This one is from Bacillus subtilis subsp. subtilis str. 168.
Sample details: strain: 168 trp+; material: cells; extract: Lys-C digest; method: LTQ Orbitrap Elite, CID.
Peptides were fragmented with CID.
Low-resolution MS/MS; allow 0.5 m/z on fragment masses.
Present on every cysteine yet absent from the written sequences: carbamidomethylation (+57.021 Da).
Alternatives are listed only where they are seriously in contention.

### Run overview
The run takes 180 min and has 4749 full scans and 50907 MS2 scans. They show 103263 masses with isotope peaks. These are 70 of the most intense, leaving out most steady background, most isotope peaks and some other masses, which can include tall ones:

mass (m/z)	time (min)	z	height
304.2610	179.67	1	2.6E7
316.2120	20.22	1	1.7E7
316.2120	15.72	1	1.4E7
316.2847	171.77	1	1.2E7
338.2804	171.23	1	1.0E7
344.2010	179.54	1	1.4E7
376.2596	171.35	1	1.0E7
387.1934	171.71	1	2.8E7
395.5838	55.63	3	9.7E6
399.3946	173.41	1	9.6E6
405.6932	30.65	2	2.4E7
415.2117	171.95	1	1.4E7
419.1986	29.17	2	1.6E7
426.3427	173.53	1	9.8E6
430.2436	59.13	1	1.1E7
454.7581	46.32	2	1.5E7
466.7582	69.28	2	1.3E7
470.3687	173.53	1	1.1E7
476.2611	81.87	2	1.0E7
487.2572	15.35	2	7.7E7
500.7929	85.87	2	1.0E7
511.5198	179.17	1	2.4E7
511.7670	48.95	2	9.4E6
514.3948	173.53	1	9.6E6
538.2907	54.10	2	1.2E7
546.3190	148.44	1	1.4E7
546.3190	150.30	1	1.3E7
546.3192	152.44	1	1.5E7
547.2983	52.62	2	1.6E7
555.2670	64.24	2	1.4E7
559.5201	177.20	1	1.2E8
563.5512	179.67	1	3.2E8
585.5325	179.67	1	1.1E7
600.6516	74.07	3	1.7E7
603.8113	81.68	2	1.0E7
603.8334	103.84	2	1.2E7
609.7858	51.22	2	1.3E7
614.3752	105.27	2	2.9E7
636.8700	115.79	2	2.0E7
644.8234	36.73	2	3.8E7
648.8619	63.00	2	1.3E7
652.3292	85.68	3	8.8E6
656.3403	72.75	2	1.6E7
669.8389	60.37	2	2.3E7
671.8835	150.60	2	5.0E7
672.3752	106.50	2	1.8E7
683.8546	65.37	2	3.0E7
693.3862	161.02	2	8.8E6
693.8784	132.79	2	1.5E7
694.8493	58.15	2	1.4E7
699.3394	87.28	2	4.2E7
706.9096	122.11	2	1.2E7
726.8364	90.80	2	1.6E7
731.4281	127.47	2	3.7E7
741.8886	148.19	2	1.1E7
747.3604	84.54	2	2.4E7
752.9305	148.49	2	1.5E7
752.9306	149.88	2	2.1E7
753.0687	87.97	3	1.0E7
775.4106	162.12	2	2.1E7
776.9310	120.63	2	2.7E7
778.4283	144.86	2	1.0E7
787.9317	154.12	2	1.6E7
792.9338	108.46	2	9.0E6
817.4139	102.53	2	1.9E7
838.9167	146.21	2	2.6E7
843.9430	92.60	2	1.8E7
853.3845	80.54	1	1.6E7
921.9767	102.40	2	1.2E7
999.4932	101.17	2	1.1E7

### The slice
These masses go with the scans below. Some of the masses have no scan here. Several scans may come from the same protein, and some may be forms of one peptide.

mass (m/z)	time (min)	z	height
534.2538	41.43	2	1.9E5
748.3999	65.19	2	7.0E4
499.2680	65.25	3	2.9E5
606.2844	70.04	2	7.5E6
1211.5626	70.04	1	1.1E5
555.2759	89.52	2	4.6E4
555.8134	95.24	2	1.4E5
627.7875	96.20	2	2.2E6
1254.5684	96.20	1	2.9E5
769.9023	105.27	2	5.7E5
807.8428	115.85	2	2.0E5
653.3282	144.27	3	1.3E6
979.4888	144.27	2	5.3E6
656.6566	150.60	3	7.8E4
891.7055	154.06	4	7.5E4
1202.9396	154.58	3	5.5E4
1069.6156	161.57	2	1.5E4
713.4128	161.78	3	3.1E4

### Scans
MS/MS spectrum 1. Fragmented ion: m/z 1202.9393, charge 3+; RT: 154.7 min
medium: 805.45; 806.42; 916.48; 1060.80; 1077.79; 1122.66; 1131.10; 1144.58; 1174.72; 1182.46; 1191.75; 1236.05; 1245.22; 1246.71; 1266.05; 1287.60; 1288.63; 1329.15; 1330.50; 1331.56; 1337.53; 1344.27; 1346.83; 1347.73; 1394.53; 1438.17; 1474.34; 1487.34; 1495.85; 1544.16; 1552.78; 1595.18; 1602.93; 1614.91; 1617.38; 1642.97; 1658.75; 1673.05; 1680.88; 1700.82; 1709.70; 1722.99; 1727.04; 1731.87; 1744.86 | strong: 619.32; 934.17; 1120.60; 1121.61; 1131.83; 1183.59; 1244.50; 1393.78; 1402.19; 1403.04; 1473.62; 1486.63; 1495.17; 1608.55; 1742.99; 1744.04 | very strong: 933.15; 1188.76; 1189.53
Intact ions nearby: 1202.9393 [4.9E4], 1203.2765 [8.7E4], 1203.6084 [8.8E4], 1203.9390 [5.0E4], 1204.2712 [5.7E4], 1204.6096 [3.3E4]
Shortlist:
1. [Carbamyl]-YRSQNIVTDLLPALDSFERALQVEADNEQTK, probability 25%
2. none of these, probability 75%
Identified fragments:
619.32  y5
805.45  y7 or b6
916.48  y8-H2O
933.15  y16²⁺
1120.60  b9
1121.61  b9+i
1131.10  y20²⁺
1131.83  b19²⁺
1144.58  y10-NH3
1244.50  y22²⁺
1287.60  b22²⁺
1337.53  b23²⁺
1346.83  b11
1347.73  b11+i
1402.19  y25²⁺ or b24²⁺
1495.17  b26²⁺
1700.82  y30²⁺
1742.99  b15

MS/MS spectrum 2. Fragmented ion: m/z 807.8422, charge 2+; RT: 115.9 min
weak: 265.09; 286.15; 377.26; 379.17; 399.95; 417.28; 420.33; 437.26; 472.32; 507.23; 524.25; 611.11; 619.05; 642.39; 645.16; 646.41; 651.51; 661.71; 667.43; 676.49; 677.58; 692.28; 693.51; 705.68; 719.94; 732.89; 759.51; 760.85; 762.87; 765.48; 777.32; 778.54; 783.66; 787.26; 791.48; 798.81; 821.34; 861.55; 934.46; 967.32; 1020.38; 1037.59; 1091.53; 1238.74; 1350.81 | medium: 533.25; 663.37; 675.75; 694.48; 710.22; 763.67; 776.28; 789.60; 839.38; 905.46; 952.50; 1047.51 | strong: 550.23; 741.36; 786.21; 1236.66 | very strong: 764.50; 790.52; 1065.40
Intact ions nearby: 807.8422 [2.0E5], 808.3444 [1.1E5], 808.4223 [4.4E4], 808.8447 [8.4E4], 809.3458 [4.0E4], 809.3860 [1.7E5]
Shortlist:
1. CSEFGEELIK[Carbamyl]NMD, probability 90%
Identified fragments:
265.09  y2
377.26  b3
379.17  y3
524.25  b4
533.25  y4-NH3
550.23  y4
646.41  y5-NH3
663.37  y5
692.28  b6-H2O
710.22  b6
741.36  b12²⁺
759.51  y6-NH3
776.28  y6
777.32  y6+i
821.34  b7-H2O
839.38  b7
905.46  y7
934.46  b8-H2O
952.50  b8
1047.51  b9-H2O
1065.40  b9
1091.53  y9
1236.66  b10
1238.74  y10
1350.81  b11

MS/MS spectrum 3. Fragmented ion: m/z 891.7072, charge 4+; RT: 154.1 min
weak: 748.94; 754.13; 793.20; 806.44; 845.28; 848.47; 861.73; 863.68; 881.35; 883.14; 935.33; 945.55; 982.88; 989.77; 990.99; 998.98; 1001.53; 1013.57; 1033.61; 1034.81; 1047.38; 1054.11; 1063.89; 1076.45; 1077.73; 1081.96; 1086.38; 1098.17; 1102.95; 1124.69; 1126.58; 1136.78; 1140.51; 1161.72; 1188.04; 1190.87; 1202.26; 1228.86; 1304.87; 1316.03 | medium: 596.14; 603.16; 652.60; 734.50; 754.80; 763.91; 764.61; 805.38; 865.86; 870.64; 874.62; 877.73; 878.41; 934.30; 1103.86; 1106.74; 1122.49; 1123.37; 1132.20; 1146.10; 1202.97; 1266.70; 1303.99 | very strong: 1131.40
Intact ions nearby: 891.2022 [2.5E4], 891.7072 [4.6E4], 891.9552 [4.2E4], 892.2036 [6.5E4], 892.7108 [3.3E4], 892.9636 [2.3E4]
Shortlist:
1. YRSQNIVTDLLPALDSFERALQVEADNEQTK, probability 99%
Identified fragments:
596.14  b10²⁺
652.60  b11²⁺
734.50  y6
793.20  b14²⁺
805.38  y7
806.44  y7+i
877.73  b23³⁺
934.30  y8
935.33  y8+i
945.55  b8-NH3
1033.61  y9
1077.73  b9
1131.40  y20²⁺
1161.72  y10
1190.87  b10
1202.26  b21²⁺
1316.03  b23²⁺

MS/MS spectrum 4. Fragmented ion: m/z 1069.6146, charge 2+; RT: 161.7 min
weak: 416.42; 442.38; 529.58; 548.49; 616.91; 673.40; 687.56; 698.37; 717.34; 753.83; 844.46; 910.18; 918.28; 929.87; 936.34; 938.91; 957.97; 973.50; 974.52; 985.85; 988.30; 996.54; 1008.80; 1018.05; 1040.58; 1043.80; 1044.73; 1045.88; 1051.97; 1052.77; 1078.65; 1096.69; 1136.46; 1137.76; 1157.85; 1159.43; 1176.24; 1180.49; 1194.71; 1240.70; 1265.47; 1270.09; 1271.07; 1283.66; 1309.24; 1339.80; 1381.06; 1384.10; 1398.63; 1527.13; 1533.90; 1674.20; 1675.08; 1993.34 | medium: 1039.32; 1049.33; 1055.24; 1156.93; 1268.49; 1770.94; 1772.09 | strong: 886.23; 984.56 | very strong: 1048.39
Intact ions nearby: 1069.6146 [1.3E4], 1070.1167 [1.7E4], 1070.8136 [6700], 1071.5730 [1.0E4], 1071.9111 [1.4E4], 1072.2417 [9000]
Shortlist:
1. [Carbamyl]-KPVPFQELLNEIASLLGVK, probability 80%
2. K[Carbamyl]PVPFQELLNEIASLLGVK, probability 10%
The fragments leave the site open.
Identified fragments (first sequence):
416.42  y4
529.58  y5
687.56  y7
886.23  y16²⁺
984.56  y18²⁺
1043.80  y10
1044.73  y10+i
1078.65  b9-NH3
1156.93  y11
1157.85  y11+i
1527.13  y14
1770.94  y16
1772.09  y16+i

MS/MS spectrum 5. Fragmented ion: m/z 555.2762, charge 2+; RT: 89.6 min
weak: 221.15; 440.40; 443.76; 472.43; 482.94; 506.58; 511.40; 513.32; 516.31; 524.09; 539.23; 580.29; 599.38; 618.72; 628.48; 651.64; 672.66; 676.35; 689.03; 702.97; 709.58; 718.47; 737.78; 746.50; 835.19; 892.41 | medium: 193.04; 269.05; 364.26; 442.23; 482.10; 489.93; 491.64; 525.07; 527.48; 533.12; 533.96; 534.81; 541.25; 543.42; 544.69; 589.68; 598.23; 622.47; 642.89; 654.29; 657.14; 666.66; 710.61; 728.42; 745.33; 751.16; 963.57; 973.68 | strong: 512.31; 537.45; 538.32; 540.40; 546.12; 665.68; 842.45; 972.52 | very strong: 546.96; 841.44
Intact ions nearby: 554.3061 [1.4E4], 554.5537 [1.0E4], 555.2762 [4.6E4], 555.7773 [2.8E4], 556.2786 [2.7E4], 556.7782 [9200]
Shortlist:
1. HMLTDFFAK, probability 99%
Identified fragments:
269.05  b2
512.31  y4
513.32  y4+i
546.12  precursor-H2O²⁺
580.29  b5-H2O
598.23  b5
599.38  b5+i
728.42  y6
745.33  b6
746.50  b6+i
841.44  y7
842.45  y7+i
892.41  b7
963.57  b8
972.52  y8
973.68  y8+i

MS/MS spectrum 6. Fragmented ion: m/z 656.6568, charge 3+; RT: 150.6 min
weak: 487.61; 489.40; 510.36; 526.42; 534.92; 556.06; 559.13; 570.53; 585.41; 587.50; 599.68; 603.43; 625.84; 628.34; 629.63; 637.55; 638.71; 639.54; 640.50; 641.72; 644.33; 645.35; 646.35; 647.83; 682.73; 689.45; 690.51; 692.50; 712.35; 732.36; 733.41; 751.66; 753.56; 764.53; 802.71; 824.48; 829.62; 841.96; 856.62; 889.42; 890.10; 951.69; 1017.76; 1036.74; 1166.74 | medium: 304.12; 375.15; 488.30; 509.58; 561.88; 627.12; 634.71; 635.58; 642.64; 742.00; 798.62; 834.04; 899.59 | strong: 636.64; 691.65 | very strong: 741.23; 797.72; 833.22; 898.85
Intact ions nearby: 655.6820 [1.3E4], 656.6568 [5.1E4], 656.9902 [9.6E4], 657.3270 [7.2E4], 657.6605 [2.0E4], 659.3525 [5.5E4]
Shortlist:
1. [Carbamyl]-EMALVEIAHELFEEHK, probability 90%
Identified fragments:
304.12  b2
375.15  b3
488.30  b4
489.40  b4+i
534.92  y8²⁺
570.53  y9²⁺
587.50  b5
599.68  y15³⁺
627.12  y10²⁺
689.45  y5
691.65  y11²⁺
741.23  y12²⁺
797.72  y13²⁺
829.62  b7
833.22  y14²⁺
898.85  y15²⁺
1166.74  b10

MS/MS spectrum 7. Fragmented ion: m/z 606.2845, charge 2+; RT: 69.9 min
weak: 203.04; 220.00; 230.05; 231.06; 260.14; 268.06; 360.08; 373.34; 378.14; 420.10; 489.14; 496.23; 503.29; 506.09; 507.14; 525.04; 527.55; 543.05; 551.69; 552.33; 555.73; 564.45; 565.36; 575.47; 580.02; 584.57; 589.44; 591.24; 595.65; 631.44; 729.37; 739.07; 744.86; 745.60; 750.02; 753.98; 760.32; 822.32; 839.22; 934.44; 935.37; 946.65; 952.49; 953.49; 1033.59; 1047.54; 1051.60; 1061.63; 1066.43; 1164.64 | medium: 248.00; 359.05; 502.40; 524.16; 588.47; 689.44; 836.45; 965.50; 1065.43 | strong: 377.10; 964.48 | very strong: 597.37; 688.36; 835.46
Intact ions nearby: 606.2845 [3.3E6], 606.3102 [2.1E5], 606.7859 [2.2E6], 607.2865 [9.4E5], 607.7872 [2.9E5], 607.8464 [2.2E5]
Compared with scan 2, this peptide measures about 403.12 Da lighter. Recurring here: that scan's b3, b4, b7, b8 and b9. Shifted by that mass: scan 2's y5 to 260.14 (y2 here), y6 to 373.34 (y3 here), y7 to 502.40 (y4 here), y9 to 688.36 (y6 here), y10 to 835.46 (y7 here).
Shortlist:
1. CSEFGEELIK, probability 99%
Identified fragments:
220.00  a2
230.05  b2-H2O
248.00  b2
260.14  y2
359.05  b3-H2O
373.34  y3
377.10  b3
378.14  b3+i
496.23  a4
502.40  y4
503.29  y4+i
506.09  b4-H2O
524.16  b4
525.04  b4+i
597.37  precursor-H2O²⁺
631.44  y5
688.36  y6
689.44  y6+i
835.46  y7
836.45  y7+i
839.22  b7
934.44  b8-H2O
952.49  b8
953.49  b8+i
964.48  y8
965.50  y8+i
1033.59  y9-H2O
1047.54  b9-H2O
1051.60  y9
1065.43  b9
1066.43  b9+i

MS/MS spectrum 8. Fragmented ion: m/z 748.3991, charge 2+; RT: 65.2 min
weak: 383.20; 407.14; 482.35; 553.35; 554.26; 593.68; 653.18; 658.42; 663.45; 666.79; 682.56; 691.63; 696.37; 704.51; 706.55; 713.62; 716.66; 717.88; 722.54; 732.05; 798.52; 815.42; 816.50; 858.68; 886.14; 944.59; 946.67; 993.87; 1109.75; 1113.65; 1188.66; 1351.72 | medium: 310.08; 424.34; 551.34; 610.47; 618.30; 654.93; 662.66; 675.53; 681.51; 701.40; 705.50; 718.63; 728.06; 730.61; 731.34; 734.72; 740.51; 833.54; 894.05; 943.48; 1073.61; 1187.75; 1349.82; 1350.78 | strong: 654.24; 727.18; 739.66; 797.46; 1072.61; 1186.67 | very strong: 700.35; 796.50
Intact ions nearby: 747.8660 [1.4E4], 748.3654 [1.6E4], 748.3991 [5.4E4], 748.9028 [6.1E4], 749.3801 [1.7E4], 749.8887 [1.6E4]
Shortlist:
1. LLRVQADFENYK, probability 99%
Identified fragments:
310.08  y2
383.20  b3
407.14  y3-NH3
424.34  y3
482.35  b4
553.35  y4
610.47  b5
675.53  b11²⁺
681.51  b6
700.35  y5
701.40  y5+i
739.66  precursor-H2O²⁺
796.50  b7
797.46  b7+i
815.42  y6
943.48  b8
944.59  b8+i
1072.61  b9
1073.61  b9+i
1113.65  y9
1186.67  b10
1187.75  b10+i
1349.82  b11
1350.78  b11+i

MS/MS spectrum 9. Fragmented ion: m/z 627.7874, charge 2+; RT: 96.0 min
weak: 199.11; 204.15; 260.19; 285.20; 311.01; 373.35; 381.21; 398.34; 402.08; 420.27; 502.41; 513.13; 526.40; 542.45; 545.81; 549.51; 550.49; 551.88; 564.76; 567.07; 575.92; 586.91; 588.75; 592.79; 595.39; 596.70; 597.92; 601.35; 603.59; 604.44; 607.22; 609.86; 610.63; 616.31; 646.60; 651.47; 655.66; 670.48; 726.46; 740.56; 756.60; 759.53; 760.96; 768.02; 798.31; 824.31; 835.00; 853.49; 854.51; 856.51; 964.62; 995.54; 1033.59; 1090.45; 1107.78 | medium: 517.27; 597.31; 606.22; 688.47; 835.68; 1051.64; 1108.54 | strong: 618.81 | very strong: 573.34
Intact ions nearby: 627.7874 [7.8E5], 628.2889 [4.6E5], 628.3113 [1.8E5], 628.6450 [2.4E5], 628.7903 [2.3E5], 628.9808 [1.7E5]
Against scan 7, this peptide measures about 43.01 Da heavier. The peaks in common include that scan's y2, y4, y6, y7, y8 and y9. Shifted by that mass: scan 7's b3 to 420.27, b8 to 995.54, b9 to 1108.54.
Shortlist:
1. [Carbamyl]-CSEFGEELIK, probability 90%
Identified fragments:
260.19  y2
402.08  b3-H2O
420.27  b3
502.41  y4
517.27  y9-H2O²⁺
526.40  y9²⁺
606.22  b5-H2O
607.22  b5-H2O+i
618.81  precursor-H2O²⁺
688.47  y6
835.68  y7
964.62  y8
995.54  b8
1033.59  y9-H2O
1051.64  y9
1090.45  b9-H2O
1108.54  b9

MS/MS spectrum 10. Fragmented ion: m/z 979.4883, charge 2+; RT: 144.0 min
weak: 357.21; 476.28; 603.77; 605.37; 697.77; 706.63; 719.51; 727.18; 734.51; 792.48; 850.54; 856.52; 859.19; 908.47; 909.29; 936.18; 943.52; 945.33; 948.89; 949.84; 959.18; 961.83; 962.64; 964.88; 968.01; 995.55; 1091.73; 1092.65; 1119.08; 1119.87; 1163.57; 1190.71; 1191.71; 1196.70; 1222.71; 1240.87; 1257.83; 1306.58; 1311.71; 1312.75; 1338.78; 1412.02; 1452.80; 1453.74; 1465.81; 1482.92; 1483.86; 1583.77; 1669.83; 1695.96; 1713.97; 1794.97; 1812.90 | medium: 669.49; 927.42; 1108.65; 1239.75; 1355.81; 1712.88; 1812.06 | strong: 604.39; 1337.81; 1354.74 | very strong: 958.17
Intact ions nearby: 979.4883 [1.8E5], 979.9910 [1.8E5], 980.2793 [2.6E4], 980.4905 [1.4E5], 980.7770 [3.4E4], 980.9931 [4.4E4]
Shortlist:
1. [Carbamyl]-VVTYDFARLMDGATEVK, probability 85%
2. none of these, probability 15%
Identified fragments:
357.21  y3-H2O
476.28  y4
604.39  y6
605.37  y6+i
669.49  y12²⁺
719.51  y7
727.18  y13²⁺
850.54  y8
859.19  y15²⁺
908.47  y16²⁺
995.55  b8
1091.73  b9-NH3
1108.65  b9
1190.71  y11
1191.71  y11+i
1222.71  b10-NH3
1239.75  b10
1240.87  b10+i
1337.81  y12
1338.78  y12+i
1354.74  b11
1355.81  b11+i
1452.80  y13
1453.74  y13+i
1465.81  b13-NH3
1482.92  b13
1483.86  b13+i
1583.77  b14
1695.96  b15-NH3
1712.88  b15
1713.97  b15+i
1794.97  b16-NH3
1812.06  b16
1812.90  b16+i

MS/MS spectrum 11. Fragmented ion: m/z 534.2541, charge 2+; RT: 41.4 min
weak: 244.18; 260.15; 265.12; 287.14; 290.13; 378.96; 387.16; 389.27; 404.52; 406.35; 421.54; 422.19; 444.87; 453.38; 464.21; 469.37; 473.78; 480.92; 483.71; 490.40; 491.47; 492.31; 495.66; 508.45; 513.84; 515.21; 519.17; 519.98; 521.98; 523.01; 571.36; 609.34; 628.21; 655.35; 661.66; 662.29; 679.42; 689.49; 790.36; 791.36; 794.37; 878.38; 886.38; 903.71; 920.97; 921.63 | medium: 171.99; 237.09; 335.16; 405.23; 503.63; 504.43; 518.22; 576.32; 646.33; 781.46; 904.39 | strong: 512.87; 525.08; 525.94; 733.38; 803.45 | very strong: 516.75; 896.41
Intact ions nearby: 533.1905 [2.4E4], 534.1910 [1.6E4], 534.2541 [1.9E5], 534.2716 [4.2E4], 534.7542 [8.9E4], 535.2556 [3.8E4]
Shortlist:
1. [Carbamyl]-QYSQEELK, probability 75%
2. none of these, probability 25%
Identified fragments:
171.99  b1
260.15  y2
335.16  b2
389.27  y3
405.23  b3-NH3
406.35  b3-NH3+i
422.19  b3
518.22  y4
519.17  y4+i
525.08  precursor-H2O²⁺
646.33  y5
662.29  b5-NH3
733.38  y6
790.36  b6-H2O
791.36  b6-NH3
878.38  y7-H2O
896.41  y7
904.39  b7-NH3

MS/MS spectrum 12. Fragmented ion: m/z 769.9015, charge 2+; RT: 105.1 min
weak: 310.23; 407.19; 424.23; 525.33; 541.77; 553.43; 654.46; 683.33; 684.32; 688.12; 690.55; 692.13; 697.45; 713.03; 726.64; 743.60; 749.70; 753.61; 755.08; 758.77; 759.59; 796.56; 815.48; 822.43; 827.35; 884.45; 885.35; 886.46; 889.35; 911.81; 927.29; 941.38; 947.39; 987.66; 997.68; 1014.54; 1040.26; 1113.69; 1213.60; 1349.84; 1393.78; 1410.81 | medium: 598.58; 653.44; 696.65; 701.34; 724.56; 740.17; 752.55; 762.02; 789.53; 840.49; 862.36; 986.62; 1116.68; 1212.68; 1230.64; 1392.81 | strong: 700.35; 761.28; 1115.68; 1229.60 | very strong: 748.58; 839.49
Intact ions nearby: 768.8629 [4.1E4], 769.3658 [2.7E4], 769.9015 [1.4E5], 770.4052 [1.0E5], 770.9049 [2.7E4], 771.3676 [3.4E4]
Against scan 8, the neutral mass is about 43.00 Da heavier. The peaks in common include scan 8's y2, y3, y4, y5, y6 and y9. Shifted by that mass: scan 8's b4 to 525.33, b5 to 653.44, b6 to 724.56, b7 to 839.49, b8 to 986.62.
Shortlist:
1. [Carbamyl]-LLRVQADFENYK, probability 80%
2. none of these, probability 20%
Identified fragments:
310.23  y2
407.19  y3-NH3
424.23  y3
525.33  b4
553.43  y4
653.44  b5
654.46  b5+i
692.13  y11²⁺
700.35  y5
701.34  y5+i
724.56  b6
761.28  precursor-H2O²⁺
815.48  y6
822.43  b7-NH3
839.49  b7
840.49  b7+i
986.62  b8
987.66  b8+i
1014.54  y8
1113.69  y9
1115.68  b9
1116.68  b9+i
1212.68  b10-NH3
1213.60  b10-NH3+i
1229.60  b10
1230.64  b10+i
1392.81  b11
1393.78  b11+i

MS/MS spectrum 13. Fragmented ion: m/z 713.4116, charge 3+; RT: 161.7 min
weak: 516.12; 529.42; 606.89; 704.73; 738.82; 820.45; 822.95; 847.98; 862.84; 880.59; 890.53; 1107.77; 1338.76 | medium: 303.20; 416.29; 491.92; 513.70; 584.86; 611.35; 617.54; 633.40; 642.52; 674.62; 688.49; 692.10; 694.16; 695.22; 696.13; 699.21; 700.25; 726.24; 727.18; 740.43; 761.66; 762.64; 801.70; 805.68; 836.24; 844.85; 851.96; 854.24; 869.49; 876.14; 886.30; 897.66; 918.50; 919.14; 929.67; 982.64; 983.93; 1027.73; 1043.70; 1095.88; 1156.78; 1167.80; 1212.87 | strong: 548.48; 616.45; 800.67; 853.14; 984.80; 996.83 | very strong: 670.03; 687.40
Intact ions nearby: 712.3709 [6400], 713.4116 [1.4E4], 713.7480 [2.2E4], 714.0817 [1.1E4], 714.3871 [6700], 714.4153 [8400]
Shortlist:
1. [Carbamyl]-KPVPFQELLNEIASLLGVK, probability 70%
2. K[Carbamyl]PVPFQELLNEIASLLGVK, probability 15%
3. none of these, probability 15%
The fragments leave the site open.
Identified fragments (first sequence):
303.20  y3
416.29  y4
491.92  b8²⁺
529.42  y5
548.48  b9²⁺
616.45  y6
617.54  y6+i
670.03  b11²⁺
687.40  y7
688.49  y7+i
740.43  b6
800.67  y8
801.70  y8+i
805.68  b14²⁺
853.14  b15-H2O²⁺
869.49  b7
886.30  y16²⁺
918.50  b16²⁺
929.67  y9
982.64  b8
996.83  b18²⁺
1043.70  y10
1156.78  y11
1338.76  b11

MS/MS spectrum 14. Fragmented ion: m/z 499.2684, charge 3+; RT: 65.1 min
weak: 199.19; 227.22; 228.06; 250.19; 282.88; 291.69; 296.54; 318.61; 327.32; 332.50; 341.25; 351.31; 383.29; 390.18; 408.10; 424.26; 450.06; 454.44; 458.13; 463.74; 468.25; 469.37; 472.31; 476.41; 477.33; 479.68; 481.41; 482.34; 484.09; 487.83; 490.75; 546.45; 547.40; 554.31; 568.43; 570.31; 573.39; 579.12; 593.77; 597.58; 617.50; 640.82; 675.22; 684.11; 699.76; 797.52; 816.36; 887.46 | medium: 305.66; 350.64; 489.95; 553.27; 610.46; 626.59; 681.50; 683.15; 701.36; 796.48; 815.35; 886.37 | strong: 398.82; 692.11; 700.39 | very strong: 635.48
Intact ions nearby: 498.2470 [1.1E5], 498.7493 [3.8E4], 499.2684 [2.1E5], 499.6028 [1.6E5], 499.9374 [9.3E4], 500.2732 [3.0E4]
Same neutral mass as scan 8, at another charge and at about the same time. Shared peaks include that scan's b4, b5, b6, b7, y3, y4, y5 and y6.
Shortlist:
1. LLRVQADFENYK, probability 99%
Identified fragments:
199.19  a2
227.22  b2
305.66  b5²⁺
341.25  b6²⁺
350.64  y5²⁺
383.29  b3
398.82  b7²⁺
424.26  y3
472.31  b8²⁺
482.34  b4
553.27  y4
554.31  y4+i
610.46  b5
635.48  y10²⁺
681.50  b6
692.11  y11²⁺
700.39  y5
701.36  y5+i
796.48  b7
797.52  b7+i
815.35  y6
816.36  y6+i
886.37  y7
887.46  y7+i

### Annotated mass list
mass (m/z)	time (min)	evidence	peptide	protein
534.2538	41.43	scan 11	[Carbamyl]-QYSQEELK (uncertain)	rpoE, if the peptide is right
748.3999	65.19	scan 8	LLRVQADFENYK	grpE
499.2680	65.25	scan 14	LLRVQADFENYK	grpE
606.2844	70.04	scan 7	CSEFGEELIK	icd
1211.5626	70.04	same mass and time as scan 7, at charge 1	CSEFGEELIK	icd
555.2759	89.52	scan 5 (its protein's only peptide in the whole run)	HMLTDFFAK	ydhI (rests on one peptide)
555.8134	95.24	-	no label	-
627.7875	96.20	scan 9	[Carbamyl]-CSEFGEELIK	icd
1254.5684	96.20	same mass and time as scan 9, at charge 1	[Carbamyl]-CSEFGEELIK	icd
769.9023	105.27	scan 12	[Carbamyl]-LLRVQADFENYK (uncertain)	grpE, if the peptide is right
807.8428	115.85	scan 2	CSEFGEELIK[Carbamyl]NMD	icd
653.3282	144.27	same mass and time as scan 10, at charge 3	[Carbamyl]-VVTYDFARLMDGATEVK	icd
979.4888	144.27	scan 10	[Carbamyl]-VVTYDFARLMDGATEVK	icd
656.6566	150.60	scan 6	[Carbamyl]-EMALVEIAHELFEEHK	rpoE
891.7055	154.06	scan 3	YRSQNIVTDLLPALDSFERALQVEADNEQTK	grpE
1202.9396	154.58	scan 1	[Carbamyl]-YRSQNIVTDLLPALDSFERALQVEADNEQTK (only a guess)	grpE, if the peptide is right
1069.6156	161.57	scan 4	[Carbamyl]-KPVPFQELLNEIASLLGVK (site uncertain)	rpoE
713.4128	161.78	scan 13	[Carbamyl]-KPVPFQELLNEIASLLGVK (uncertain)	rpoE, if the peptide is right

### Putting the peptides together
- Scans 2, 7, 9 and 10: 3 peptides of Isocitrate dehydrogenase [NADP] (icd, P39126). These scans cover residues 394-423 of its 423 residues.
- Scans 3, 8 and 14: 2 peptides of Protein GrpE (grpE, P15874). These scans cover residues 56-67 and 80-110 of its 187 residues. Scans 1 and 12 may belong here too.
- Scans 4 and 6: 2 peptides of DNA-directed RNA polymerase subunit delta (rpoE, P12464). These scans cover residues 13-47 of its 173 residues. Scans 11 and 13 may belong here too.